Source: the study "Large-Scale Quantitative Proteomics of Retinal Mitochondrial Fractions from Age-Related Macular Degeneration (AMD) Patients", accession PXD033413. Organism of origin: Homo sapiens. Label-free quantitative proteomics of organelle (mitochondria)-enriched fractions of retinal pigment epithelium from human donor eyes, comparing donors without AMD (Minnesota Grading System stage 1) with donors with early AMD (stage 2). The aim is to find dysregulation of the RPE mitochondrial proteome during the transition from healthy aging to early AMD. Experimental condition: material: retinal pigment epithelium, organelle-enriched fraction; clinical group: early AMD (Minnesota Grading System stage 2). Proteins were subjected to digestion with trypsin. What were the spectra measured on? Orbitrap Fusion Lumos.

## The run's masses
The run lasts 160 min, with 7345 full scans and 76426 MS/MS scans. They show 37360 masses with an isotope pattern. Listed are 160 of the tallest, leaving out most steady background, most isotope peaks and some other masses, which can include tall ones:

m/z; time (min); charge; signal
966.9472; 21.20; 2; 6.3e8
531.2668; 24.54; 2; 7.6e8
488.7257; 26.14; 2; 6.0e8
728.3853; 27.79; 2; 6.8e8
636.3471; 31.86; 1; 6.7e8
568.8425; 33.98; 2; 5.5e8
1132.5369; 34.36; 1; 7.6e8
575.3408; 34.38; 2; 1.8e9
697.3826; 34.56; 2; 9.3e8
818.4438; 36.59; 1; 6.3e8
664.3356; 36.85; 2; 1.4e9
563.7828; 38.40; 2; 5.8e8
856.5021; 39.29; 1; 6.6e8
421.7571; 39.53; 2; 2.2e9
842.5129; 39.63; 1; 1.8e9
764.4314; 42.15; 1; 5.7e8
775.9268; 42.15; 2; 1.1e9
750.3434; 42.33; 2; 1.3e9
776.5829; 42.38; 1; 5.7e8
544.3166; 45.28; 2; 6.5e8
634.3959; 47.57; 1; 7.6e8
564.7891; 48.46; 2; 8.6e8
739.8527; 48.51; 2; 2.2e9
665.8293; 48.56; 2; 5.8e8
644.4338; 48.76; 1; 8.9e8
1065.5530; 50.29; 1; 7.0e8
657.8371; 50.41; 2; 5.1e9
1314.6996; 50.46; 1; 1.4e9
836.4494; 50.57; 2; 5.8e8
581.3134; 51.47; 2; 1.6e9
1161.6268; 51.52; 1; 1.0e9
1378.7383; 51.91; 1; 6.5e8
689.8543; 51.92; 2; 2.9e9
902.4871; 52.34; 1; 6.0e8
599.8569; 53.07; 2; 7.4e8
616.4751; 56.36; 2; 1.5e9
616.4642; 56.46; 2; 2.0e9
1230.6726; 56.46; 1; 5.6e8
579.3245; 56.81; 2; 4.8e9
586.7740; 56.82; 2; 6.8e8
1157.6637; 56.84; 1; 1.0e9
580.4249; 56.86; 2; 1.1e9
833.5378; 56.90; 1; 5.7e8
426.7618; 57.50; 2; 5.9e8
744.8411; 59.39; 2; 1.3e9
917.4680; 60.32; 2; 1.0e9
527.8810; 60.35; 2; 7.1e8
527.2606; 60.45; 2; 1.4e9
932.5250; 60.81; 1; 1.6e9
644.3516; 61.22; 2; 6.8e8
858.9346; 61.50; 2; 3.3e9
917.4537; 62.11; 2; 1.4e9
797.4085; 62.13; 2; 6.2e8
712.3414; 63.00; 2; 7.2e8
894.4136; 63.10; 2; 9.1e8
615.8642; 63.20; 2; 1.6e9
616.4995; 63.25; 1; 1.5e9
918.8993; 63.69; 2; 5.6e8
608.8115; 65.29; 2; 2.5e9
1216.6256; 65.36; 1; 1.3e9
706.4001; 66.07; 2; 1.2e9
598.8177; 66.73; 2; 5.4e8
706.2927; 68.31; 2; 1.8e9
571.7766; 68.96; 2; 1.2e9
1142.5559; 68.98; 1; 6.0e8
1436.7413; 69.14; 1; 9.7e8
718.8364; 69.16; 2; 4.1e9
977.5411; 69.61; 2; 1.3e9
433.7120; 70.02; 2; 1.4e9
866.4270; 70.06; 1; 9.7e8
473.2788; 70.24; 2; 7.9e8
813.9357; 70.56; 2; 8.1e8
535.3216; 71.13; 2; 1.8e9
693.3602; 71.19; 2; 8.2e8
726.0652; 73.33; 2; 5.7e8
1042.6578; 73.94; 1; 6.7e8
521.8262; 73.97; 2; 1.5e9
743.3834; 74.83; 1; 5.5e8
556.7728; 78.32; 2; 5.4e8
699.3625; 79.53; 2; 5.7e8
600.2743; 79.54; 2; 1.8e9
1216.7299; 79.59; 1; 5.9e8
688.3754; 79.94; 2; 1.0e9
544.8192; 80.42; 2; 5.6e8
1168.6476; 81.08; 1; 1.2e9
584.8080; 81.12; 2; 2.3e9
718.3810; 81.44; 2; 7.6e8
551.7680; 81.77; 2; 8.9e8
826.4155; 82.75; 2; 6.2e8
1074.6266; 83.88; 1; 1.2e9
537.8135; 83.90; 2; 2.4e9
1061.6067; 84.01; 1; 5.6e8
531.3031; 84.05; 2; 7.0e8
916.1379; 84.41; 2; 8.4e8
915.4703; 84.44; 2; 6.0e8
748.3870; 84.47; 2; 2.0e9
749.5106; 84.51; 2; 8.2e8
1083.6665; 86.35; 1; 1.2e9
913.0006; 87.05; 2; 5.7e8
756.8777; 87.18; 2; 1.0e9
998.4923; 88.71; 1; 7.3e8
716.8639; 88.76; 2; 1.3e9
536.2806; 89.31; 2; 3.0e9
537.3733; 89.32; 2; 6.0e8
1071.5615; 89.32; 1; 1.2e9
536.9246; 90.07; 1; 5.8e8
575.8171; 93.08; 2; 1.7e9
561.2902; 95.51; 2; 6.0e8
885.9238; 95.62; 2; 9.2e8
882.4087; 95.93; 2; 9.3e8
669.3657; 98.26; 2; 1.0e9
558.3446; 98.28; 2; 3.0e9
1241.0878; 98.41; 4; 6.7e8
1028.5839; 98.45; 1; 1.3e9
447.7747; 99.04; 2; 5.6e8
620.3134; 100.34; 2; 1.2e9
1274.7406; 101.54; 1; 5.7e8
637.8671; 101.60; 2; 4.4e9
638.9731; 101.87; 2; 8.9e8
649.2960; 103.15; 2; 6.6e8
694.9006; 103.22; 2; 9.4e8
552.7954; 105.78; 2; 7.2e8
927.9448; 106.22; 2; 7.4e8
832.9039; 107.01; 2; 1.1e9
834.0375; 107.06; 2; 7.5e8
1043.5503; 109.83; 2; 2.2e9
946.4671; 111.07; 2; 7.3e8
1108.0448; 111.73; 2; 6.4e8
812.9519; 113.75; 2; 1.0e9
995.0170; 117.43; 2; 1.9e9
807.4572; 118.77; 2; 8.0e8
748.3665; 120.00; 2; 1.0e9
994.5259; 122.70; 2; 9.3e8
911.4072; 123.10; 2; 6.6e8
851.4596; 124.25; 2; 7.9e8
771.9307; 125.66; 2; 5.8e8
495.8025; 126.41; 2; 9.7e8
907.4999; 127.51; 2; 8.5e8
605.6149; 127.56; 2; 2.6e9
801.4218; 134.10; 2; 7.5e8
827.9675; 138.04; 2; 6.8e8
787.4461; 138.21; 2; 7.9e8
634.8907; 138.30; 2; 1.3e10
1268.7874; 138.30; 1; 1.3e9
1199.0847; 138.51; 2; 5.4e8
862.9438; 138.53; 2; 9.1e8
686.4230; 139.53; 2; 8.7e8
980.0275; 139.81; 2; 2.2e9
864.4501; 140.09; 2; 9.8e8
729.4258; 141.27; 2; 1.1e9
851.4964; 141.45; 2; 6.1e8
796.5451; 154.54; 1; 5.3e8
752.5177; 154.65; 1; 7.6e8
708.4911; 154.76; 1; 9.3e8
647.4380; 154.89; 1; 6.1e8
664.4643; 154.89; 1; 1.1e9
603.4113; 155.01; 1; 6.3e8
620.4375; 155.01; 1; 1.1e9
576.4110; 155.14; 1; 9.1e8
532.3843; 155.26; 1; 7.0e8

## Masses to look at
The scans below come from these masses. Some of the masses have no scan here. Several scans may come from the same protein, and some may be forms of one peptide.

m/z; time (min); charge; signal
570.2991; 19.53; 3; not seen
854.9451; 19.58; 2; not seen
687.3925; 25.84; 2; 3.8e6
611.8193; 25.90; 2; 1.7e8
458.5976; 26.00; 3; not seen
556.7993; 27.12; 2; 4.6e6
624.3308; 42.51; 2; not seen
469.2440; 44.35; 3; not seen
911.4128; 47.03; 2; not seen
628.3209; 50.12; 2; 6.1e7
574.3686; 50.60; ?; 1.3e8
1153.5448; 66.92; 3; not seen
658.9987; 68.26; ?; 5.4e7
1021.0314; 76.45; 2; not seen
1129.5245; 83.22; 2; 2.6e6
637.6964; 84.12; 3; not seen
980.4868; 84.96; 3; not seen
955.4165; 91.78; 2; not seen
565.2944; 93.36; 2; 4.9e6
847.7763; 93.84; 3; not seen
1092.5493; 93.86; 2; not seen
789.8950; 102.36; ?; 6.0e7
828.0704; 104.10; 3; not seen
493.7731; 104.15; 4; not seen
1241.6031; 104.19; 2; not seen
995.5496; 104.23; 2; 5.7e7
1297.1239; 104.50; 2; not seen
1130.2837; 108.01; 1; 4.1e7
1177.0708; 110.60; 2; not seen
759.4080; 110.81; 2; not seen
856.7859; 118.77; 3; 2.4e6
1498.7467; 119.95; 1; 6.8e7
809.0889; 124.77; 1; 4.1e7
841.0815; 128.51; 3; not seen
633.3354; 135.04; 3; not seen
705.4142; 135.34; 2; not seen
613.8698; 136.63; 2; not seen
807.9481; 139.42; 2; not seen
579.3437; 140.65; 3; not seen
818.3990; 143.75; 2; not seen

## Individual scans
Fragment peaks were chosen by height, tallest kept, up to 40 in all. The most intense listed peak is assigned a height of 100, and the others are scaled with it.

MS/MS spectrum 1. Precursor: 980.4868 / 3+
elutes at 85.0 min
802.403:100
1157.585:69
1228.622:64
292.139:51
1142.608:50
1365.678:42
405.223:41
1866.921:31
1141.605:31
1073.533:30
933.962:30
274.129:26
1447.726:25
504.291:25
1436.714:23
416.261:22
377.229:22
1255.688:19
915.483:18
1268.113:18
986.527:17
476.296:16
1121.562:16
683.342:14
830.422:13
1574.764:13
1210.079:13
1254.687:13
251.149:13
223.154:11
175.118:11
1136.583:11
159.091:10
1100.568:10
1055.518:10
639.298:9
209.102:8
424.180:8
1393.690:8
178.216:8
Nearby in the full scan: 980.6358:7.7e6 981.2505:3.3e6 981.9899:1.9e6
Identified fragments:
| m/z | ion |
|---|---|
| 175.118 | y1 |
| 416.261 | y3 |
| 802.403 | y7 |
| 915.483 | y8 |
| 986.527 | y9 |
| 1100.568 | y10 |
| 1157.585 | y11 |
| 1228.622 | y12 |
| 1365.678 | y13 |
| 683.342 | y13^2 |
| 1436.714 | y14 |
| 1866.921 | y17 |
| 933.962 | y17^2 |
| 1268.113 | y24^2 |
| 292.139 | b3 |
| 405.223 | b4 |
| 504.291 | b5 |
| 1073.533 | b11 |
| 1574.764 | b15 |
| 1210.079 | y23-17^2 |
| 274.129 | b3-18 |
| 1055.518 | b11-18 |
| 377.229 | a4 |
| 476.296 | a5 |
| 209.102 | internal AH |
| 223.154 | internal HL-28 |
| 251.149 | internal HL |
| 639.298 | internal PFWAH |
| 159.091 | Imm-W |
Candidates, best first:
* GPHLVQSD(-h2o)GTVPFWAHAGNAIPSSDQIR, tentative, 55%
* GPHLVQSDGT(-h2o)VPFWAHAGNAIPSSDQIR, speculative, 15%
* GPHLVQS(-h2o)DGTVPFWAHAGNAIPSSDQIR, speculative, 15%
* another sequence or form, speculative, 15%
Protein: Protein ERGIC-53 (LMAN1, P49257)

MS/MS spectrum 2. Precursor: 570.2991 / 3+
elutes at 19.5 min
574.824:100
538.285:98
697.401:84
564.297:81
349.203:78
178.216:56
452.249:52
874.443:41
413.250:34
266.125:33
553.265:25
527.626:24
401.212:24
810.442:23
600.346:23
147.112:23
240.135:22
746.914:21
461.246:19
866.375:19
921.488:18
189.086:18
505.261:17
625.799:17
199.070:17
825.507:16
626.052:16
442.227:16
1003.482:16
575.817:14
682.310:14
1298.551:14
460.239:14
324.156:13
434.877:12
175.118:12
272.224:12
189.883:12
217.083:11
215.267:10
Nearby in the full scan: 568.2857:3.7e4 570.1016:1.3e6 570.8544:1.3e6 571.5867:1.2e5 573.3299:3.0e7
Identified fragments:
| m/z | ion |
|---|---|
| 175.118 | y1 |
| 401.212 | y3 |
| 600.346 | y5 |
| 697.401 | y6 |
| 349.203 | y6^2 |
| 825.507 | y7 |
| 413.250 | y7^2 |
| 574.824 | y10^2 |
| 746.914 | y13^2 |
| 217.083 | b2 |
| 199.070 | b2-18 |
| 866.375 | b8-18 |
| 189.086 | a2 |
| 564.297 | p-18^3 |
| 324.156 | internal PPE |
| 442.227 | internal SEKP |
| 452.249 | internal EKPP |
Candidates, best first:
* ESSEKPPEKPAKPER, firm, 99%
Protein: Microtubule-associated protein 1A (MAP1A, P78559)

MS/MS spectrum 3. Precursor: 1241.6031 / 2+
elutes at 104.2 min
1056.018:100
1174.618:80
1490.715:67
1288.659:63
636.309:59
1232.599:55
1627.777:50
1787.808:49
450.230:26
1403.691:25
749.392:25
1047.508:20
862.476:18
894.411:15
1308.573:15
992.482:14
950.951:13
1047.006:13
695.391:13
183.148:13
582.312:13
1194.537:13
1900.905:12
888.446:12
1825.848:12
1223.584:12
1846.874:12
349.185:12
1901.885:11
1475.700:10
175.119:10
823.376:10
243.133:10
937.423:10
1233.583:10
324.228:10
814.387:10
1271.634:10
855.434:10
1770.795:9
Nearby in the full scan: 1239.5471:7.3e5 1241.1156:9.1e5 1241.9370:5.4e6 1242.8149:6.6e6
Identified fragments:
| m/z | ion |
|---|---|
| 175.119 | y1 |
| 349.185 | y3 |
| 450.230 | y4 |
| 636.309 | y5 |
| 749.392 | y6 |
| 862.476 | y7 |
| 1174.618 | y10 |
| 1288.659 | y11 |
| 1403.691 | y12 |
| 1490.715 | y13 |
| 1627.777 | y14 |
| 814.387 | y14^2 |
| 1787.808 | y15 |
| 894.411 | y15^2 |
| 1900.905 | y16 |
| 950.951 | y16^2 |
| 1056.018 | y18^2 |
| 243.133 | b2 |
| 582.312 | b5 |
| 695.391 | b6 |
| 855.434 | b7 |
| 992.482 | b8 |
| 1194.537 | b10 |
| 1308.573 | b11 |
| 1846.874 | b16 |
| 1271.634 | y11-17 |
| 1770.795 | y15-17 |
| 1047.006 | y18-18^2 |
| 1047.508 | y18-17^2 |
| 1232.599 | p-18^2 |
| 324.228 | internal PLL |
Candidates, best first:
* ELEPLLC(cam)HSDNPSQLIWTSSR, firm, 99%
Protein: 3-keto-steroid reductase/17-beta-hydroxysteroid dehydrogenase 7 (HSD17B7, P56937)

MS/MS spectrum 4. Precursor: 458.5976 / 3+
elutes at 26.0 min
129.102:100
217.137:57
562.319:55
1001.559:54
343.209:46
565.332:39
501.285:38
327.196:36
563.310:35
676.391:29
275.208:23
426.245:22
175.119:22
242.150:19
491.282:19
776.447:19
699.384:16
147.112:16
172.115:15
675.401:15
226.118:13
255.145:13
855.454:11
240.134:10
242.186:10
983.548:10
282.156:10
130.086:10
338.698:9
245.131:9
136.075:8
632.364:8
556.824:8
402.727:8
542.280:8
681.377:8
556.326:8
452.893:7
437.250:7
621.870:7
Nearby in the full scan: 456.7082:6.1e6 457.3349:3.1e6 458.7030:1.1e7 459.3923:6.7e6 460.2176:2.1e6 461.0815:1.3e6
Identified fragments:
| m/z | ion |
|---|---|
| 147.112 | y1 |
| 275.208 | y2 |
| 491.282 | y4 |
| 562.319 | y5 |
| 675.401 | y6 |
| 776.447 | y7 |
| 1001.559 | y9 |
| 501.285 | y9^2 |
| 565.332 | y10^2 |
| 621.870 | y11^2 |
| 245.131 | b2 |
| 699.384 | b6 |
| 129.102 | y1-18 |
| 130.086 | y1-17 |
| 983.548 | y9-18 |
| 556.326 | y10-18^2 |
| 556.824 | y10-17^2 |
| 681.377 | b6-18 |
| 217.137 | a2 |
| 226.118 | internal PQ |
| 242.186 | internal IK |
Candidates, best first:
* MIKPQTLASEKK, firm, 99%
Protein: Peroxiredoxin-like 2A (PRXL2A, Q9BRX8)

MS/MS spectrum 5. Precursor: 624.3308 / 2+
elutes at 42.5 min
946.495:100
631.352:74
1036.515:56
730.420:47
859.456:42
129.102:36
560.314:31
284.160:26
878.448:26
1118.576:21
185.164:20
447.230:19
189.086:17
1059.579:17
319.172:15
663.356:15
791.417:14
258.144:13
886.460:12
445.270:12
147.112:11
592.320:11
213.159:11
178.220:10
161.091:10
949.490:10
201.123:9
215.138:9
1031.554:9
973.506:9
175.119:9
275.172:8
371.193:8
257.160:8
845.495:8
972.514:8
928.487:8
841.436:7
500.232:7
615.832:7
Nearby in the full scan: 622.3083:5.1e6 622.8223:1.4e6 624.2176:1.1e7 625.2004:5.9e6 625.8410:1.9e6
Identified fragments:
| m/z | ion |
|---|---|
| 175.119 | y1 |
| 319.172 | y3 |
| 447.230 | y4 |
| 560.314 | y5 |
| 631.352 | y6 |
| 730.420 | y7 |
| 859.456 | y8 |
| 946.495 | y9 |
| 1059.579 | y10 |
| 189.086 | b2 |
| 928.487 | y9-18 |
| 284.160 | b3-18 |
| 371.193 | b4-18 |
| 500.232 | b5-18 |
| 161.091 | a2 |
| 201.123 | internal IS |
| 215.138 | internal TI |
Candidates, best first:
* STISEVALQSGR, firm, 99%
Protein: Heme A synthase COX15 (COX15, Q7KZN9)

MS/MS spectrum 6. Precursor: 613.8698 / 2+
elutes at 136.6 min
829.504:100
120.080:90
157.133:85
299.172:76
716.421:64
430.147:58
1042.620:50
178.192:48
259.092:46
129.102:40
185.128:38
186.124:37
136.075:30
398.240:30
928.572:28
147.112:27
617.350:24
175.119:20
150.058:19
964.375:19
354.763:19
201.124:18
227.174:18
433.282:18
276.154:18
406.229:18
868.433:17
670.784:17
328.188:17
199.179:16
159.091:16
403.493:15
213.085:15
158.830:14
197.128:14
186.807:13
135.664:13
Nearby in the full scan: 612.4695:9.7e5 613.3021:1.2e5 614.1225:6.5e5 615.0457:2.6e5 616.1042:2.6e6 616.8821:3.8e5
Identified fragments:
| m/z | ion |
|---|---|
| 147.112 | y1 |
| 276.154 | y2 |
| 617.350 | y5 |
| 716.421 | y6 |
| 829.504 | y7 |
| 928.572 | y8 |
| 1042.620 | y9 |
| 185.128 | b2 |
| 299.172 | b3 |
| 398.240 | b4 |
| 129.102 | y1-18 |
| 157.133 | a2 |
| 199.179 | internal LL-28 |
| 227.174 | internal LL |
| 328.188 | internal IVD |
Candidates, best first:
* ALNVIVDLLEK, firm, 99%
Protein: Secernin-3 (SCRN3, Q0VDG4)

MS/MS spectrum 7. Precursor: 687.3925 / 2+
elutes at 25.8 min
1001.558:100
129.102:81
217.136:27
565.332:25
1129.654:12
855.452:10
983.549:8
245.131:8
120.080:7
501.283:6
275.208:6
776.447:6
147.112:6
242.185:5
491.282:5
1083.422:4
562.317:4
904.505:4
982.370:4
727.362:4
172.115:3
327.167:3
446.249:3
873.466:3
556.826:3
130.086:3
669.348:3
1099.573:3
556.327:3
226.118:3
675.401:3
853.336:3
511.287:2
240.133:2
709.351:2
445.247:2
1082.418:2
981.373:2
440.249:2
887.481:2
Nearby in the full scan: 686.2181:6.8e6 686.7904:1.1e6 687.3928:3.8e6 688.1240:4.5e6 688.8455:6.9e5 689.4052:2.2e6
The same neutral mass as scan 4, in a different charge state and at about the same time. Shared peaks include scan 4's y2, y4, y5, y6, y7, y9, y9^2 and y10^2.
Identified fragments:
| m/z | ion |
|---|---|
| 147.112 | y1 |
| 275.208 | y2 |
| 491.282 | y4 |
| 562.317 | y5 |
| 675.401 | y6 |
| 776.447 | y7 |
| 904.505 | y8 |
| 1001.558 | y9 |
| 501.283 | y9^2 |
| 1129.654 | y10 |
| 565.332 | y10^2 |
| 245.131 | b2 |
| 1099.573 | b10 |
| 129.102 | y1-18 |
| 130.086 | y1-17 |
| 887.481 | y8-17 |
| 983.549 | y9-18 |
| 556.327 | y10-18^2 |
| 217.136 | a2 |
| 226.118 | internal PQ |
| 242.185 | internal IK |
| 327.167 | internal PQT |
| 440.249 | internal PQTL |
| 511.287 | internal PQTLA |
| 556.826 | y10-18^2 iso1 |
Candidates, best first:
* MIKPQTLASEKK, firm, 99%
Protein: Peroxiredoxin-like 2A (PRXL2A, Q9BRX8)

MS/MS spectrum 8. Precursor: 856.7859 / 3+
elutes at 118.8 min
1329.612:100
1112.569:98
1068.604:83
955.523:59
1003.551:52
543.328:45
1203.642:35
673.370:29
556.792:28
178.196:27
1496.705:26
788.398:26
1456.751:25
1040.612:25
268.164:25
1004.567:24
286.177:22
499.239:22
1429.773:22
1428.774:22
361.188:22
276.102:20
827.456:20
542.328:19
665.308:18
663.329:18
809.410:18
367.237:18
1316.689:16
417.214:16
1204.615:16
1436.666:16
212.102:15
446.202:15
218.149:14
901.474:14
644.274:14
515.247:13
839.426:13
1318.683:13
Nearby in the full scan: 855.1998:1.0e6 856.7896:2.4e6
Identified fragments:
| m/z | ion |
|---|---|
| 542.328 | y5 |
| 673.370 | y6 |
| 788.398 | y7 |
| 901.474 | y8 |
| 1112.569 | y10 |
| 556.792 | y10^2 |
| 1316.689 | y12 |
| 827.456 | b7 |
| 955.523 | b8 |
| 1068.604 | b9 |
| 1040.612 | a9 |
Candidates, best first:
* LTVLREDQLPSGFPNIDMGPQLK, good, 90%
Protein: Receptor-type tyrosine-protein phosphatase S (PTPRS, Q13332)

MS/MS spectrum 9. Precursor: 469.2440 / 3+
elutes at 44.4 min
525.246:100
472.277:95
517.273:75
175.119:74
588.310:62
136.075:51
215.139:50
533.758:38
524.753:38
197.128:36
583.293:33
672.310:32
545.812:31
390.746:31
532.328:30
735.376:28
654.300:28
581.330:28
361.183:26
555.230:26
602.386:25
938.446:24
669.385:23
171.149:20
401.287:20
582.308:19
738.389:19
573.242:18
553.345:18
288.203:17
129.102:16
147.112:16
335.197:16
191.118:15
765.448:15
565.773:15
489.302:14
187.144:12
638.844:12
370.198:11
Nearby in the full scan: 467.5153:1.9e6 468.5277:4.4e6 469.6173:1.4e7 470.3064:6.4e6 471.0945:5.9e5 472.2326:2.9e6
Identified fragments:
| m/z | ion |
|---|---|
| 175.119 | y1 |
| 553.345 | y5 |
| 390.746 | y7^2 |
| 472.277 | y8^2 |
| 545.812 | y9^2 |
| 581.330 | y10^2 |
| 638.844 | y11^2 |
| 136.075 | Imm-Y |
Candidates, best first:
* EDAFYARPLPAR, firm, 99%
Protein: Membrane-bound acylglycerophosphatidylinositol O-acyltransferase MBOAT7 (MBOAT7, Q96N66)

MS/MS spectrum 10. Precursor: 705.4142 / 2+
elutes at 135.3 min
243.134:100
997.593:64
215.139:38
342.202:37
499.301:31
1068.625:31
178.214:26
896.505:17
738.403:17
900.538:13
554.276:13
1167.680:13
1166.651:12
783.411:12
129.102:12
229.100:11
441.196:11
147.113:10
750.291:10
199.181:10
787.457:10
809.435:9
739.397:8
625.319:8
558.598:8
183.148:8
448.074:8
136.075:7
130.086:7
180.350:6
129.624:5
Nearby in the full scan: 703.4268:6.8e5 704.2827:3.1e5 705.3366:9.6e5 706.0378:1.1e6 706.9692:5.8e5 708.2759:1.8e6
Identified fragments:
| m/z | ion |
|---|---|
| 147.113 | y1 |
| 787.457 | y7 |
| 900.538 | y8 |
| 997.593 | y9 |
| 499.301 | y9^2 |
| 1068.625 | y10 |
| 243.134 | b2 |
| 342.202 | b3 |
| 738.403 | b7 |
| 129.102 | y1-18 |
| 130.086 | y1-17 |
| 215.139 | a2 |
| 441.196 | internal PIS(fo)D |
Candidates, best first:
* LEVAPIS(fo)DIIAIK, fair, 80%
* another sequence or form, speculative, 20%
Protein: Electron transfer flavoprotein subunit alpha, mitochondrial (ETFA, P13804), if the peptide is right

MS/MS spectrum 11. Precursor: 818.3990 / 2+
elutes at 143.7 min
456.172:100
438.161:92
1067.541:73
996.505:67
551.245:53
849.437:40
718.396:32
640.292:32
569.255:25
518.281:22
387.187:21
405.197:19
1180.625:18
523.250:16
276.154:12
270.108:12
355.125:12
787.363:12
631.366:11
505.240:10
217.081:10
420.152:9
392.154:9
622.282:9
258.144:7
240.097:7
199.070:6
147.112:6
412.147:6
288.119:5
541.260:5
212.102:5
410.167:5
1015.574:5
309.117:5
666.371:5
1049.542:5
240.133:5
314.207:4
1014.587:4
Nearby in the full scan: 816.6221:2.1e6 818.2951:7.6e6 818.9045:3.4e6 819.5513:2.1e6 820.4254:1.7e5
Identified fragments:
| m/z | ion |
|---|---|
| 147.112 | y1 |
| 276.154 | y2 |
| 405.197 | y3 |
| 518.281 | y4 |
| 631.366 | y5 |
| 718.396 | y6 |
| 849.437 | y7 |
| 996.505 | y8 |
| 1067.541 | y9 |
| 1180.625 | y10 |
| 240.097 | b3 |
| 355.125 | b4 |
| 456.172 | b5 |
| 569.255 | b6 |
| 640.292 | b7 |
| 787.363 | b8 |
| 258.144 | y2-18 |
| 387.187 | y3-18 |
| 438.161 | b5-18 |
| 551.245 | b6-18 |
| 622.282 | b7-18 |
| 212.102 | a3 |
| 541.260 | a6 |
| 199.070 | internal DT-18 |
| 217.081 | internal DT |
| 270.108 | internal ADT-18 |
| 288.119 | internal ADT |
| 314.207 | internal SLL |
Candidates, best first:
* (pyro)-QGADTLAFMSLLEEK, firm, 99%
Protein: Metaxin-1 (MTX1, Q13505)

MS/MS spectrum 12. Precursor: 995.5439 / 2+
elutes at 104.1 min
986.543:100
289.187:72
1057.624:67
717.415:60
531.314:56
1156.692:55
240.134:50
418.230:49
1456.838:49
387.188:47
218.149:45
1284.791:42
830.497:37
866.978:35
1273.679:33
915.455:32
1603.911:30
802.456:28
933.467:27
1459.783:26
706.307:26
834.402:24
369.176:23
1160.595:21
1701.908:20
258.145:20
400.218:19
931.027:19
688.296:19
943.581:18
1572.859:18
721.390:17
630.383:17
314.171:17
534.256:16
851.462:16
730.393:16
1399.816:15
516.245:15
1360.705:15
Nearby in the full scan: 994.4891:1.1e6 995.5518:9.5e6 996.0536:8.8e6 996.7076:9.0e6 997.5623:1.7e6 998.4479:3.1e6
Identified fragments:
| m/z | ion |
|---|---|
| 218.149 | y2 |
| 289.187 | y3 |
| 418.230 | y4 |
| 531.314 | y5 |
| 630.383 | y6 |
| 717.415 | y7 |
| 830.497 | y8 |
| 943.581 | y9 |
| 1057.624 | y10 |
| 1156.692 | y11 |
| 1284.791 | y12 |
| 1399.816 | y13 |
| 1456.838 | y14 |
| 1603.911 | y15 |
| 802.456 | y15^2 |
| 866.978 | y16^2 |
| 931.027 | y17^2 |
| 258.145 | b2 |
| 387.188 | b3 |
| 534.256 | b4 |
| 706.307 | b6 |
| 834.402 | b7 |
| 933.467 | b8 |
| 1160.595 | b10 |
| 1273.679 | b11 |
| 1360.705 | b12 |
| 1459.783 | b13 |
| 730.393 | b13^2 |
| 1572.859 | b14 |
| 1701.908 | b15 |
| 851.462 | b15^2 |
| 400.218 | y4-18 |
| 240.134 | b2-18 |
| 369.176 | b3-18 |
| 516.245 | b4-18 |
| 688.296 | b6-18 |
| 915.455 | b8-18 |
| 721.390 | b13-18^2 |
| 986.543 | p-18^2 |
| 314.171 | internal LEA |
Candidates, best first:
* EKEFGDKVNLLSVLEAAK, firm, 99%
Protein: Peroxiredoxin-like 2A (PRXL2A, Q9BRX8)

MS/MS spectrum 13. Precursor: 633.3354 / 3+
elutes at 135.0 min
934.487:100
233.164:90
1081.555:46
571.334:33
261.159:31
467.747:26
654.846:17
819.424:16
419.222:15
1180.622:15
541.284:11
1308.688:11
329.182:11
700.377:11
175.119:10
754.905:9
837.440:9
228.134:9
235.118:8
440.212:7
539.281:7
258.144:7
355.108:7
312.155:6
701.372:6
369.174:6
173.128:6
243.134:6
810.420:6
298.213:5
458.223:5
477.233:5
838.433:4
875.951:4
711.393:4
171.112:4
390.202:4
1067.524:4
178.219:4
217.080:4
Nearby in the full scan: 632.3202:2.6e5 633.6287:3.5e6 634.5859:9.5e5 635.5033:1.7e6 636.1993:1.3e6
Identified fragments:
| m/z | ion |
|---|---|
| 175.119 | y1 |
| 571.334 | y4 |
| 700.377 | y5 |
| 837.440 | y6 |
| 419.222 | y6^2 |
| 934.487 | y7 |
| 467.747 | y7^2 |
| 1081.555 | y8 |
| 541.284 | y8^2 |
| 1180.622 | y9 |
| 1308.688 | y11 |
| 654.846 | y11^2 |
| 711.393 | y12^2 |
| 754.905 | y13^2 |
| 819.424 | y14^2 |
| 261.159 | b2 |
| 390.202 | b3 |
| 477.233 | b4 |
| 810.420 | y14-18^2 |
| 233.164 | a2 |
| 171.112 | internal LG |
| 217.080 | internal ES |
| 228.134 | internal GAV |
| 235.118 | internal PH |
| 243.134 | internal LE |
| 258.144 | internal SLG |
| 329.182 | internal SLGA |
Candidates, best first:
* FLESLGAVFPHEPWLR, firm, 99%
Protein: Isoform 2 of Phosphatidylinositol N-acetylglucosaminyltransferase subunit Q (PIGQ, Q9BRB3-2) (or a close relative)

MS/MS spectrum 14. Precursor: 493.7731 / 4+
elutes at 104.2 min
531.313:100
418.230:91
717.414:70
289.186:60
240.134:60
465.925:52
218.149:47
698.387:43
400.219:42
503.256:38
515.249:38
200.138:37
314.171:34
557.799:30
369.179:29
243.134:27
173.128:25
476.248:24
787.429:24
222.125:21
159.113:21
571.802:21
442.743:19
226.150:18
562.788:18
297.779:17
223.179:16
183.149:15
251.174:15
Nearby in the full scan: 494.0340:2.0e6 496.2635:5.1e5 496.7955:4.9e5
Against scan 12, the neutral mass is about 18.01 Da lighter. The peaks in common include that scan's y2, y3, y4, y5 and y7. Shifted by that mass: scan 12's b2 to 240.134, b3 to 369.179.
Identified fragments:
| m/z | ion |
|---|---|
| 218.149 | y2 |
| 289.186 | y3 |
| 418.230 | y4 |
| 531.313 | y5 |
| 717.414 | y7 |
| 240.134 | b2 |
| 369.179 | b3 |
| 515.249 | b9^2 |
| 571.802 | b10^2 |
| 200.138 | y2-18 |
| 400.219 | y4-18 |
| 222.125 | b2-18 |
| 562.788 | b10-18^2 |
| 243.134 | internal LE |
| 314.171 | internal LEA |
Candidates, best first:
* (pyro)-EKEFGDKVNLLSVLEAAK, fair, 70%
* another sequence or form, speculative, 30%
Protein: Peroxiredoxin-like 2A (PRXL2A, Q9BRX8), if the peptide is right

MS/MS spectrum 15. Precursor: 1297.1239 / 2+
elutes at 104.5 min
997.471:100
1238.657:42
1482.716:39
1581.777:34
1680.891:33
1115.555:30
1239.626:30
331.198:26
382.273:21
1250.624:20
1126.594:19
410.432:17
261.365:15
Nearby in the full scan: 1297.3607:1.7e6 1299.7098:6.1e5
Identified fragments:
| m/z | ion |
|---|---|
| 997.471 | y8 |
| 1238.657 | y10 |
| 1482.716 | y12 |
| 1581.777 | y13 |
| 1680.891 | y14 |
| 1115.555 | y19^2 |
Candidates, best first:
* TFDPTTSYVVEDLKPNTEYAFR, good, 90%
Protein: Receptor-type tyrosine-protein phosphatase S (PTPRS, Q13332)

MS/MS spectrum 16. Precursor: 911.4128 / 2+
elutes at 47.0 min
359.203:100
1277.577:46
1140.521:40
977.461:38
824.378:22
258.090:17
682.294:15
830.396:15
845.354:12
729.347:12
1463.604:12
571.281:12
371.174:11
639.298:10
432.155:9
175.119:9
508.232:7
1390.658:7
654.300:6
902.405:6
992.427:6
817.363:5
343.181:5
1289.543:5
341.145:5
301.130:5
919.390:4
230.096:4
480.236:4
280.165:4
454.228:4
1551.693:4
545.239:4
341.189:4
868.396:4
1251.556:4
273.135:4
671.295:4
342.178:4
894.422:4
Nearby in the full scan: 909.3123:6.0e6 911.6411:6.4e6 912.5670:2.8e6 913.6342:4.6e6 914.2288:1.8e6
Identified fragments:
| m/z | ion |
|---|---|
| 175.119 | y1 |
| 359.203 | y3 |
| 571.281 | y5 |
| 729.347 | y7 |
| 830.396 | y8 |
| 977.461 | y9 |
| 1140.521 | y10 |
| 1277.577 | y11 |
| 639.298 | y11^2 |
| 1390.658 | y12 |
| 824.378 | y14^2 |
| 432.155 | b4 |
| 545.239 | b5 |
| 682.294 | b6 |
| 845.354 | b7 |
| 992.427 | b8 |
| 1251.556 | b11 |
| 1463.604 | b13 |
| 341.189 | y3-18 |
| 342.178 | y3-17 |
| 480.236 | y9-18^2 |
| 654.300 | a6 |
| 817.363 | a7 |
| 902.405 | p-18^2 |
| 230.096 | internal PC(cam)-28 |
| 258.090 | internal PC(cam) |
| 273.135 | internal HY-28 |
| 301.130 | internal HY |
| 371.174 | internal PC(cam)I |
| 508.232 | internal PC(cam)IH |
| 671.295 | internal PC(cam)IHY |
Candidates, best first:
* SSPC(cam)IHYFTGTPDPSR, firm, 99%
Protein: Secernin-1 (SCRN1, Q12765)

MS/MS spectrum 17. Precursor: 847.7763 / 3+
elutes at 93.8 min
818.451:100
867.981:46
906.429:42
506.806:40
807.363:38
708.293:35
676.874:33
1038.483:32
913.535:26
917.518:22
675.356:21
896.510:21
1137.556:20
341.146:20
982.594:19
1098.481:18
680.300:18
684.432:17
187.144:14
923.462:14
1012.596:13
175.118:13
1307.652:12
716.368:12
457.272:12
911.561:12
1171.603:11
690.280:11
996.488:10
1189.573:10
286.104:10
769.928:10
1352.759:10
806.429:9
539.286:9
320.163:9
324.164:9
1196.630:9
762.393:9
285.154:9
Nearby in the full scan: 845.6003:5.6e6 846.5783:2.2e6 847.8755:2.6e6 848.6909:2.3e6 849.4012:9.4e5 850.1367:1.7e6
Identified fragments:
| m/z | ion |
|---|---|
| 175.118 | y1 |
| 913.535 | y8 |
| 457.272 | y8^2 |
| 1012.596 | y9 |
| 506.806 | y9^2 |
| 676.874 | y12^2 |
| 769.928 | y14^2 |
| 818.451 | y15^2 |
| 867.981 | y16^2 |
| 917.518 | y17^2 |
| 708.293 | b7 |
| 807.363 | b8 |
| 906.429 | b9 |
| 1189.573 | b12 |
| 896.510 | y8-17 |
| 690.280 | b7-18 |
| 680.300 | a7 |
| 324.164 | internal SHV |
| 341.146 | internal PQD |
Candidates, best first:
* (pyro)-QVASDSHVVPSVPQDVPAFVRPAR, good, 90%
Protein: Serine/threonine-protein kinase WNK2 (WNK2, Q9Y3S1)

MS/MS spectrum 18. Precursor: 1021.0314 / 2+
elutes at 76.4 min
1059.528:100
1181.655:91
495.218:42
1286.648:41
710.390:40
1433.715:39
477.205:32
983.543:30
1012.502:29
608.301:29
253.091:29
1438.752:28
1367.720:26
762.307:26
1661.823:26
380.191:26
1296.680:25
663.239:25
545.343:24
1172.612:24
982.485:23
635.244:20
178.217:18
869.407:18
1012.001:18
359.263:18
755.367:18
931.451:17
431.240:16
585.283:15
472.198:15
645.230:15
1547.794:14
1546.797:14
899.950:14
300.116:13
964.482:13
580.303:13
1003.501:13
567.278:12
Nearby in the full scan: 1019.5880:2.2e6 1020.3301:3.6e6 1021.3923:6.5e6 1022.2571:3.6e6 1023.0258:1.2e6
Identified fragments:
| m/z | ion |
|---|---|
| 431.240 | y3 |
| 1181.655 | y11 |
| 1296.680 | y12 |
| 1367.720 | y13 |
| 1438.752 | y14 |
| 472.198 | b5-18 |
| 585.283 | b6-18 |
| 1012.502 | p-17^2 |
Candidates, best first:
* ATSETLAADPTPAATIVHFK, good, 90%
Protein: Tensin-1 (TNS1, Q9HBL0)
Probable co-eluting peptide: ELHDLFNLPHDRPYFK/2 at m/z 1021.02, with b3 380.191, b4 495.218, b5 608.301, y5 710.390, b6 755.367, b7 869.407, b8 982.485, y8 1059.528, y9 1172.612, y10 1286.648, y11 1433.715, y12 1546.797, y13 1661.823

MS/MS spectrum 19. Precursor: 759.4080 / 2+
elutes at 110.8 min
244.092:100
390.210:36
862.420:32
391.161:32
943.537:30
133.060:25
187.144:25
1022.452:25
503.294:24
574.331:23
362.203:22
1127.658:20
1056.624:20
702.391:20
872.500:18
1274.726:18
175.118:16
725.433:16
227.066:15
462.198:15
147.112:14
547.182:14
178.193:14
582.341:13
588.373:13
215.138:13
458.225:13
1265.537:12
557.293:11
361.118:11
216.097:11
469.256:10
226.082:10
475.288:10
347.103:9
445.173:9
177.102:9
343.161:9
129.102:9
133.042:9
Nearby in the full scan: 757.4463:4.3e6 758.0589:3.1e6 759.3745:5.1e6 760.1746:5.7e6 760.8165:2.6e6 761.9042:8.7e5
Identified fragments:
| m/z | ion |
|---|---|
| 147.112 | y1 |
| 362.203 | y3 |
| 475.288 | y4 |
| 588.373 | y5 |
| 725.433 | y6 |
| 872.500 | y7 |
| 943.537 | y8 |
| 1056.624 | y9 |
| 1127.658 | y10 |
| 1274.726 | y11 |
| 244.092 | b2 |
| 391.161 | b3 |
| 462.198 | b4 |
| 129.102 | y1-18 |
| 226.082 | b2-18 |
| 227.066 | b2-17 |
| 445.173 | b4-17 |
| 216.097 | a2 |
| 469.256 | internal LAFH |
Candidates, best first:
* DQFALAFHLISQK, firm, 99%
Protein: Epidermal growth factor receptor substrate 15 (EPS15, P42566)
Probable co-eluting peptide: TLDQVLEDVDQC(cam)C(cam)QALSQR/3 at m/z 760.02, with y1 175.118, b2 215.138, y3 390.210, b4 458.225, y4 503.294, b5 557.293, y5 574.331, y6 702.391, y7 862.420, y8 1022.452, y10 1265.537

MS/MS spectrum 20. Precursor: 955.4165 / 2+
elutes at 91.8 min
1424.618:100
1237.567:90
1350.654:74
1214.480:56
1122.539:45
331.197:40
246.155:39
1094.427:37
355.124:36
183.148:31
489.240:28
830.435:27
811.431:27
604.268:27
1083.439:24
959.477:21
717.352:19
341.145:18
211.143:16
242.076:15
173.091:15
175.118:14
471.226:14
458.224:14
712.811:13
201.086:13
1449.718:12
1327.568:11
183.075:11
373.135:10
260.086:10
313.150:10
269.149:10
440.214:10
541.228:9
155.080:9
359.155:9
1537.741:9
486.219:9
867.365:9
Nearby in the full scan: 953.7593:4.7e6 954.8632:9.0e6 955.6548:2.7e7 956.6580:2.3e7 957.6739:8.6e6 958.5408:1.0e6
Identified fragments:
| m/z | ion |
|---|---|
| 331.197 | y3 |
| 867.365 | y7 |
| 1083.439 | y9 |
| 1214.480 | y10 |
| 1327.568 | y11 |
| 1424.618 | y12 |
| 712.811 | y12^2 |
| 201.086 | b2 |
| 373.135 | b4 |
| 486.219 | b5 |
| 183.075 | b2-18 |
| 355.124 | b4-18 |
| 173.091 | a2 |
| 458.224 | a5 |
| 471.226 | internal PIME |
Candidates, best first:
* EAN(deam)GLPIMESNC(cam)FDPSK, firm, 98%
Protein: NADH dehydrogenase [ubiquinone] 1 beta subcomplex subunit 11, mitochondrial (NDUFB11, Q9NX14)

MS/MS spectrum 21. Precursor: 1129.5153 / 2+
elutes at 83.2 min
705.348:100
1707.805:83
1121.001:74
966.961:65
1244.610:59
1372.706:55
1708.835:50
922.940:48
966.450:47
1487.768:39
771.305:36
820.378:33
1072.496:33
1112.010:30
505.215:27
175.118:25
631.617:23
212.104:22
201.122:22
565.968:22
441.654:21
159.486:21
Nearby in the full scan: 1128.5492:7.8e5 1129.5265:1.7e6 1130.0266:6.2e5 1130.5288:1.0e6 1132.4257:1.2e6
Identified fragments:
| m/z | ion |
|---|---|
| 175.118 | y1 |
| 705.348 | y5 |
| 820.378 | y6 |
| 1244.610 | y10 |
| 1372.706 | y11 |
| 1707.805 | y14 |
| 922.940 | y15^2 |
| 966.450 | y16^2 |
| 1072.496 | y18^2 |
| 212.104 | b2 |
| 771.305 | b7 |
| 1121.001 | p-17^2 |
| 966.961 | y16^2 iso1 |
Candidates, best first:
* NPDSHGYDKDPVLDVWNMR, firm, 98%
Protein: NADH dehydrogenase [ubiquinone] 1 beta subcomplex subunit 11, mitochondrial (NDUFB11, Q9NX14)

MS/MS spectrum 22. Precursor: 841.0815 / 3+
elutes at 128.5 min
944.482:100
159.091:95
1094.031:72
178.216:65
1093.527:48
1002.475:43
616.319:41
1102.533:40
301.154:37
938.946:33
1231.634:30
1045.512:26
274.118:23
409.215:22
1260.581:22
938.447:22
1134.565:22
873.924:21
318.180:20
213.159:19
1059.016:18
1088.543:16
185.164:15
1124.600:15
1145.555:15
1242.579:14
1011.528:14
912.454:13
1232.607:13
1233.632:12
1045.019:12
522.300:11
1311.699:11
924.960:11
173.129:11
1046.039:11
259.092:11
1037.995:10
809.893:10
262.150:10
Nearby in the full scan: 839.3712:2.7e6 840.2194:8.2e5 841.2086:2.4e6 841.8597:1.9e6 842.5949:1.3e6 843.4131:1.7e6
Identified fragments:
| m/z | ion |
|---|---|
| 318.180 | y2 |
| 944.482 | b8 |
| 873.924 | b14^2 |
| 938.447 | b15^2 |
| 1002.475 | b16^2 |
| 1059.016 | b17^2 |
| 1102.533 | b18^2 |
| 1093.527 | b18-18^2 |
| 173.129 | a2 |
| 259.092 | internal EE |
| 274.118 | internal SW |
| 159.091 | Imm-W |
| 938.946 | b15^2 iso1 |
| 1094.031 | b18-18^2 iso1 |
Candidates, best first:
* SIDRPFIDPQRYEEEQLSWL, good, 90%
Protein: Vacuolar protein sorting-associated protein 18 homolog (VPS18, Q9P253)

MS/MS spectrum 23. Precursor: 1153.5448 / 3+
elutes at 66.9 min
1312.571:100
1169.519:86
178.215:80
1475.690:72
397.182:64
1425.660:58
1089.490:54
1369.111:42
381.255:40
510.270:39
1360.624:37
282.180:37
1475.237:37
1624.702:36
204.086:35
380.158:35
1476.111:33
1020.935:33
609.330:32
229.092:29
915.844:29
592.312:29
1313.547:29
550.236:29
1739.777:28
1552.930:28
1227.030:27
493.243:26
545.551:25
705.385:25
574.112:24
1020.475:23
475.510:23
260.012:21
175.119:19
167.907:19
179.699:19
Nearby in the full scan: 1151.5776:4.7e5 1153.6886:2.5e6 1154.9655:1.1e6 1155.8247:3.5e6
Identified fragments:
| m/z | ion |
|---|---|
| 175.119 | y1 |
| 550.236 | y4 |
| 1020.475 | y9 |
| 1020.935 | y18^2 |
| 1227.030 | y22^2 |
| 1312.571 | y24^2 |
| 1369.111 | y25^2 |
| 1425.660 | y26^2 |
| 229.092 | b2 |
| 397.182 | b4 |
| 510.270 | b5 |
| 609.330 | b6 |
| 380.158 | b4-17 |
| 493.243 | b5-17 |
| 592.312 | b6-17 |
| 705.385 | b7-17 |
| 282.180 | internal PAI |
Candidates, best first:
* NNPAIVIIGNNGQIHYDHQN(-nh3)DGASQALASC(cam)QR, speculative, 20%
* NNPAIVIIGNNGQIHYDHQ(-nh3)NDGASQALASC(cam)QR, speculative, 10%
* another sequence or form, fair, 70%
Protein: Protein ERGIC-53 (LMAN1, P49257), if the peptide is right

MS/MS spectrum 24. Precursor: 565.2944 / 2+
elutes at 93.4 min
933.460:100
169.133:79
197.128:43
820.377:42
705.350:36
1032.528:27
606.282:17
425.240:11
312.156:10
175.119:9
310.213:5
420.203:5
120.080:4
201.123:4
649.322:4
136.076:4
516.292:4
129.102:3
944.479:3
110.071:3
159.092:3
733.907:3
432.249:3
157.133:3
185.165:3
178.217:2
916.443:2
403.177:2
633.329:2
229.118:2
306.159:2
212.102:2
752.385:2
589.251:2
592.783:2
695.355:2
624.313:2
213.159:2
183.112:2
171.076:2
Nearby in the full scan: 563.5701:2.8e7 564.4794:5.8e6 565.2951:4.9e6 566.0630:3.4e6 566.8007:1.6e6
Relative to scan 21, this peptide measures about 1128.44 Da lighter. Recurring here: that scan's y1, y5 and y6.
Identified fragments:
| m/z | ion |
|---|---|
| 175.119 | y1 |
| 306.159 | y2 |
| 420.203 | y3 |
| 606.282 | y4 |
| 705.350 | y5 |
| 820.377 | y6 |
| 933.460 | y7 |
| 1032.528 | y8 |
| 197.128 | b2 |
| 310.213 | b3 |
| 425.240 | b4 |
| 403.177 | y3-17 |
| 589.251 | y4-17 |
| 916.443 | y7-17 |
| 169.133 | a2 |
| 185.165 | internal VL-28 |
| 201.123 | internal LD-28 |
| 213.159 | internal VL |
| 229.118 | internal LD |
| 159.092 | Imm-W |
Candidates, best first:
* PVLDVWNMR, firm, 99%
Protein: NADH dehydrogenase [ubiquinone] 1 beta subcomplex subunit 11, mitochondrial (NDUFB11, Q9NX14)

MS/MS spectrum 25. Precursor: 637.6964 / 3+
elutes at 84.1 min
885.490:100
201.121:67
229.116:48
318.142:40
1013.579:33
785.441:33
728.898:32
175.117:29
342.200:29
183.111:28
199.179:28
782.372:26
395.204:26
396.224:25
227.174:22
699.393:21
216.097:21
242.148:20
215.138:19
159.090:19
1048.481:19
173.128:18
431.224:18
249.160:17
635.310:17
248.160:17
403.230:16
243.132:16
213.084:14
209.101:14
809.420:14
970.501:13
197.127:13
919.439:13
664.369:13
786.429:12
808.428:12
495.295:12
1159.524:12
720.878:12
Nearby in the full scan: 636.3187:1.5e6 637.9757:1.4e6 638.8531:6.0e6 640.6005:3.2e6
Identified fragments:
| m/z | ion |
|---|---|
| 885.490 | y8 |
| 1013.579 | y9 |
| 664.369 | y12^2 |
| 728.898 | y13^2 |
| 785.441 | y14^2 |
| 229.116 | b2 |
| 342.200 | b3 |
| 201.121 | a2 |
Candidates, best first:
* LDIIETNVKPSILEAQK, good, 90%
Protein: Elongator complex protein 1 (ELP1, O95163)

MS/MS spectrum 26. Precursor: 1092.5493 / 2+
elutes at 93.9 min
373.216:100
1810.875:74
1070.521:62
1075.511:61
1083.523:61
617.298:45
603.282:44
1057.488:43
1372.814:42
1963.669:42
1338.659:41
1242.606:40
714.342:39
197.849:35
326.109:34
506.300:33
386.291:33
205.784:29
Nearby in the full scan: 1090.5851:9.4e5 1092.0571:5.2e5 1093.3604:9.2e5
Identified fragments:
| m/z | ion |
|---|---|
| 373.216 | y3 |
| 617.298 | y5 |
| 714.342 | y6 |
| 1057.488 | b11 |
| 1810.875 | b18 |
| 1338.659 | b14-18 |
| 1083.523 | p-17^2 |
Candidates, best first:
* SRGGLGEEAAEVLSIPEDTPR via the M+1 peak, tentative, 60%
* another sequence or form, tentative, 40%
Protein: Receptor-type tyrosine-protein phosphatase S (PTPRS, Q13332), if the peptide is right

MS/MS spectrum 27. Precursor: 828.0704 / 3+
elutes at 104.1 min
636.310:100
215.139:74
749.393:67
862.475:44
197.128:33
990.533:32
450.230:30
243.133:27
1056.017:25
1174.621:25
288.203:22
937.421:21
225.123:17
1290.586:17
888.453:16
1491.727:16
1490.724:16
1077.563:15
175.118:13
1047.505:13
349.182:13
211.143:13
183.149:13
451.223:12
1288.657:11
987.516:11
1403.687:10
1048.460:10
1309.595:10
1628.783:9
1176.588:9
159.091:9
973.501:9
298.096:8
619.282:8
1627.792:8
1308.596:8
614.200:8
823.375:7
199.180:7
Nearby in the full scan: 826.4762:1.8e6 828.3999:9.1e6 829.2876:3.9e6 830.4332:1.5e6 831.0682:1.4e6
The same neutral mass as scan 3, in a different charge state and at about the same time. Shared peaks include scan 3's y6, y7, y10, y11, y12, y13, y14 and y18^2.
Identified fragments:
| m/z | ion |
|---|---|
| 175.118 | y1 |
| 349.182 | y3 |
| 450.230 | y4 |
| 636.310 | y5 |
| 749.393 | y6 |
| 862.475 | y7 |
| 990.533 | y8 |
| 1077.563 | y9 |
| 1174.621 | y10 |
| 1288.657 | y11 |
| 1403.687 | y12 |
| 1490.724 | y13 |
| 1627.792 | y14 |
| 1056.017 | y18^2 |
| 243.133 | b2 |
| 1308.596 | b11 |
| 619.282 | y5-17 |
| 973.501 | y8-17 |
| 1047.505 | y18-17^2 |
| 225.123 | b2-18 |
| 451.223 | b4-18 |
| 1290.586 | b11-18 |
| 215.139 | a2 |
| 183.149 | internal PL-28 |
| 211.143 | internal PL |
| 298.096 | internal C(cam)H |
| 159.091 | Imm-W |
| 1309.595 | b11 iso1 |
| 1491.727 | y13 iso1 |
| 1628.783 | y14 iso1 |
Candidates, best first:
* ELEPLLC(cam)HSDNPSQLIWTSSR, firm, 99%
Protein: 3-keto-steroid reductase/17-beta-hydroxysteroid dehydrogenase 7 (HSD17B7, P56937)

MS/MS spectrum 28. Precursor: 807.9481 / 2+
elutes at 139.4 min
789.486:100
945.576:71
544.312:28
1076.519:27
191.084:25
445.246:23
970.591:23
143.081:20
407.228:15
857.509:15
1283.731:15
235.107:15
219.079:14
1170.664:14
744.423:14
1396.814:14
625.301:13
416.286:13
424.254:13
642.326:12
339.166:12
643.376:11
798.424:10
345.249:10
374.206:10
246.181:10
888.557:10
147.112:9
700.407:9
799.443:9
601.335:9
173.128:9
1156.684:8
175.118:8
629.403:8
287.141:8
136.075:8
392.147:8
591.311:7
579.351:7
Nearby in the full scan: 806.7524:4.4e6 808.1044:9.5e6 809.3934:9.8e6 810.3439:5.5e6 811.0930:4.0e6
Identified fragments:
| m/z | ion |
|---|---|
| 147.112 | y1 |
| 246.181 | y2 |
| 345.249 | y3 |
| 416.286 | y4 |
| 579.351 | y5 |
| 789.486 | y7 |
| 888.557 | y8 |
| 945.576 | y9 |
| 1283.731 | y12 |
| 1396.814 | y13 |
| 219.079 | b2 |
| 191.084 | a2 |
| 235.107 | internal YA |
| 339.166 | internal LD(-h2o)Q |
| 374.206 | internal PLY |
| 445.246 | internal PLYA |
| 544.312 | internal PLYAV |
| 643.376 | internal PLYAVV |
| 136.075 | Imm-Y |
Candidates, best first:
* SMLD(-h2o)QLGVPLYAVVK, good, 85%
* another sequence or form, speculative, 15%
Protein: Peroxiredoxin-like 2A (PRXL2A, Q9BRX8)

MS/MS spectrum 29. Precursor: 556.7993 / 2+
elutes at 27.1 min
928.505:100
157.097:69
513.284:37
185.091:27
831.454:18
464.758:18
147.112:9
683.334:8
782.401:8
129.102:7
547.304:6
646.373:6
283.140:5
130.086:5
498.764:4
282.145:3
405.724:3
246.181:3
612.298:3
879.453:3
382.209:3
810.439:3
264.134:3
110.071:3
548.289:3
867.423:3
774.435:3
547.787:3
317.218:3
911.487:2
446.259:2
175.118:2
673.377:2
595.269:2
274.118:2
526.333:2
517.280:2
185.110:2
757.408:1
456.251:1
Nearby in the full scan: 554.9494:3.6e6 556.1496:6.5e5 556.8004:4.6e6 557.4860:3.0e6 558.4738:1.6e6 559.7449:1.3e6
Identified fragments:
| m/z | ion |
|---|---|
| 147.112 | y1 |
| 246.181 | y2 |
| 317.218 | y3 |
| 446.259 | y4 |
| 547.304 | y5 |
| 646.373 | y6 |
| 774.435 | y7 |
| 831.454 | y8 |
| 928.505 | y9 |
| 464.758 | y9^2 |
| 513.284 | y10^2 |
| 185.091 | b2 |
| 282.145 | b3 |
| 867.423 | b9 |
| 129.102 | y1-18 |
| 130.086 | y1-17 |
| 757.408 | y7-17 |
| 911.487 | y9-17 |
| 264.134 | b3-18 |
| 157.097 | a2 |
| 547.787 | p-18^2 |
| 548.289 | p-17^2 |
| 283.140 | internal PGQ |
| 382.209 | internal PGQV |
| 612.298 | internal PGQVTE |
Candidates, best first:
* SPPGQVTEAVK, firm, 99%
Protein: Aldo-keto reductase family 1 member B1 (AKR1B1, P15121)

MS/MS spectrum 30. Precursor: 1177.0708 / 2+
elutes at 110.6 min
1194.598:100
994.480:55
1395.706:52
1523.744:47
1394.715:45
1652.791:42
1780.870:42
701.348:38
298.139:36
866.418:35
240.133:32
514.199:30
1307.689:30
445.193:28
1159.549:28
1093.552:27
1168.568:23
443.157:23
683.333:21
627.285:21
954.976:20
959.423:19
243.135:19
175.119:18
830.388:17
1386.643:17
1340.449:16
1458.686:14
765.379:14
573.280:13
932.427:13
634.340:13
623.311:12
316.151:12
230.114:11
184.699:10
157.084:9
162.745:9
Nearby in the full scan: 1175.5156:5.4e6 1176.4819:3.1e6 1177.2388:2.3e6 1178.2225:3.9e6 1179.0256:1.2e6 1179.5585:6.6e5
Identified fragments:
| m/z | ion |
|---|---|
| 175.119 | y1 |
| 634.340 | y5 |
| 765.379 | y6 |
| 866.418 | y7 |
| 994.480 | y8 |
| 1093.552 | y9 |
| 1194.598 | y10 |
| 1307.689 | y11 |
| 1394.715 | y12 |
| 1523.744 | y13 |
| 1652.791 | y14 |
| 1780.870 | y15 |
| 954.976 | y16^2 |
| 316.151 | b3 |
| 445.193 | b4 |
| 573.280 | b5 |
| 701.348 | b6 |
| 830.388 | b7 |
| 959.423 | b8 |
| 1159.549 | b10 |
| 298.139 | b3-18 |
| 683.333 | b6-18 |
| 1168.568 | p-17^2 |
| 230.114 | internal QT |
| 243.135 | internal LE |
Candidates, best first:
* DSLEKQEESITVQTMMNTLR, firm, 99%
Protein: Secernin-1 (SCRN1, Q12765)

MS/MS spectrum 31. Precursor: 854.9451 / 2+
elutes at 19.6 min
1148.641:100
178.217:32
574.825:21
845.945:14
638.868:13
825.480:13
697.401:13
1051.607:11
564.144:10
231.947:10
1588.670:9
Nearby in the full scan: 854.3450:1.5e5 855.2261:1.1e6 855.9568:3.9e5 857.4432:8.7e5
Identified fragments:
| m/z | ion |
|---|---|
| 697.401 | y6 |
| 825.480 | y7 |
| 1051.607 | y9 |
| 1148.641 | y10 |
| 574.825 | y10^2 |
| 638.868 | y11^2 |
| 845.945 | p-18^2 |
Candidates, best first:
* ESSEKPPEKPAKPER, good, 90%
Protein: Microtubule-associated protein 1A (MAP1A, P78559)

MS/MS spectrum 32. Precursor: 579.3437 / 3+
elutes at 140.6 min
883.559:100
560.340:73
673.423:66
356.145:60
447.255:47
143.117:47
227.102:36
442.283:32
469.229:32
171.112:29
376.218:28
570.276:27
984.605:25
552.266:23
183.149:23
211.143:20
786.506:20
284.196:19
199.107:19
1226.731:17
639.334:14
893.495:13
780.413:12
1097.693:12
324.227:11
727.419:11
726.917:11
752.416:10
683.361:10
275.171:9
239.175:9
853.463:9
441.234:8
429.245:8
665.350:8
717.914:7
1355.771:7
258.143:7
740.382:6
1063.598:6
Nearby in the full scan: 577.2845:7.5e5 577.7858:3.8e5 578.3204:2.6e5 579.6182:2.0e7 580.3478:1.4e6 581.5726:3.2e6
Identified fragments:
| m/z | ion |
|---|---|
| 275.171 | y2 |
| 376.218 | y3 |
| 447.255 | y4 |
| 560.340 | y5 |
| 673.423 | y6 |
| 786.506 | y7 |
| 883.559 | y8 |
| 442.283 | y8^2 |
| 984.605 | y9 |
| 1097.693 | y10 |
| 1226.731 | y11 |
| 1355.771 | y12 |
| 726.917 | y13^2 |
| 171.112 | b2 |
| 284.196 | b3 |
| 639.334 | b6 |
| 752.416 | b7 |
| 853.463 | b8 |
| 1063.598 | b10 |
| 258.143 | y2-17 |
| 429.245 | y4-18 |
| 717.914 | y13-18^2 |
| 143.117 | a2 |
| 183.149 | internal LP-28 |
| 199.107 | internal TP |
| 211.143 | internal LP |
| 227.102 | internal PE |
| 324.227 | internal LLP |
| 356.145 | internal PEE |
| 441.234 | internal ELTP |
| 469.229 | internal LPEE |
| 570.276 | internal PEELT |
| 727.419 | y13^2 iso1 |
Candidates, best first:
* GLLPEELTPLILATQK, firm, 99%
Protein: Electron transfer flavoprotein subunit alpha, mitochondrial (ETFA, P13804)

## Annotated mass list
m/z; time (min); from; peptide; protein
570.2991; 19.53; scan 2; ESSEKPPEKPAKPER; MAP1A
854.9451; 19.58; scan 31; ESSEKPPEKPAKPER; MAP1A
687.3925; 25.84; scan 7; MIKPQTLASEKK; PRXL2A
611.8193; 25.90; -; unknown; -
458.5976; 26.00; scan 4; MIKPQTLASEKK; PRXL2A
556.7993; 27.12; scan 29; SPPGQVTEAVK; AKR1B1
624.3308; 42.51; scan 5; STISEVALQSGR; COX15
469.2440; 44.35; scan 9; EDAFYARPLPAR; MBOAT7
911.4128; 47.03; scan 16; SSPC(cam)IHYFTGTPDPSR; SCRN1
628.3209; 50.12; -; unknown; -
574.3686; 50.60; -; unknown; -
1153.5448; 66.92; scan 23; NNPAIVIIGNNGQIHYDHQN(-nh3)DGASQALASC(cam)QR (only a guess); LMAN1, if the peptide is right
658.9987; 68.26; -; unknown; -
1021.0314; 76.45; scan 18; ATSETLAADPTPAATIVHFK; TNS1
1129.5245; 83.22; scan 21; NPDSHGYDKDPVLDVWNMR; NDUFB11
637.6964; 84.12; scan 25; LDIIETNVKPSILEAQK; ELP1
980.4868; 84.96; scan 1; GPHLVQSD(-h2o)GTVPFWAHAGNAIPSSDQIR (site uncertain); LMAN1
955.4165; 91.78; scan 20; EAN(deam)GLPIMESNC(cam)FDPSK; NDUFB11
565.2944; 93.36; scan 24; PVLDVWNMR; NDUFB11
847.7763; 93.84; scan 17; (pyro)-QVASDSHVVPSVPQDVPAFVRPAR; WNK2
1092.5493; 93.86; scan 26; SRGGLGEEAAEVLSIPEDTPR via the M+1 peak (uncertain); PTPRS, if the peptide is right
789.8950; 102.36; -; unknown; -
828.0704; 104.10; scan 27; ELEPLLC(cam)HSDNPSQLIWTSSR; HSD17B7
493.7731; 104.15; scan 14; (pyro)-EKEFGDKVNLLSVLEAAK (uncertain); PRXL2A, if the peptide is right
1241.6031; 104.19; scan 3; ELEPLLC(cam)HSDNPSQLIWTSSR; HSD17B7
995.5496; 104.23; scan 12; EKEFGDKVNLLSVLEAAK; PRXL2A
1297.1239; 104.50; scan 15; TFDPTTSYVVEDLKPNTEYAFR; PTPRS
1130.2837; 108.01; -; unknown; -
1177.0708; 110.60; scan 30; DSLEKQEESITVQTMMNTLR; SCRN1
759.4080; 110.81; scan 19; DQFALAFHLISQK; EPS15
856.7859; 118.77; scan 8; LTVLREDQLPSGFPNIDMGPQLK; PTPRS
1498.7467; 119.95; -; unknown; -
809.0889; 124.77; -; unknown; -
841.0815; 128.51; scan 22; SIDRPFIDPQRYEEEQLSWL; VPS18
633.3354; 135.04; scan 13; FLESLGAVFPHEPWLR; PIGQ (or a close relative)
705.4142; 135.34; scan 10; LEVAPIS(fo)DIIAIK (uncertain); ETFA, if the peptide is right
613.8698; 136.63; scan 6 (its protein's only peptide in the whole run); ALNVIVDLLEK; SCRN3 (rests on one peptide)
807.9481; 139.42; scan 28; SMLD(-h2o)QLGVPLYAVVK; PRXL2A
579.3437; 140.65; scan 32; GLLPEELTPLILATQK; ETFA
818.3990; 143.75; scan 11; (pyro)-QGADTLAFMSLLEEK; MTX1

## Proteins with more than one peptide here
- Scans 4, 7, 12 and 28: 3 peptides of Peroxiredoxin-like 2A (PRXL2A, Q9BRX8). These scans cover residues 100-114 and 200-229 of its 229 residues. Scan 14 may belong here too.
- Scans 8 and 15: 2 peptides of Receptor-type tyrosine-protein phosphatase S (PTPRS, Q13332). These scans cover residues 122-144 and 572-593 of its 1948 residues. Scan 26 may belong here too.
- Scans 16 and 30: 2 peptides of Secernin-1 (SCRN1, Q12765). These scans cover residues 240-259 and 287-302 of its 414 residues.
- Scans 20, 21 and 24: 3 peptides of NADH dehydrogenase [ubiquinone] 1 beta subcomplex subunit 11, mitochondrial (NDUFB11, Q9NX14). These scans cover residues 70-88 and 130-146 of its 153 residues.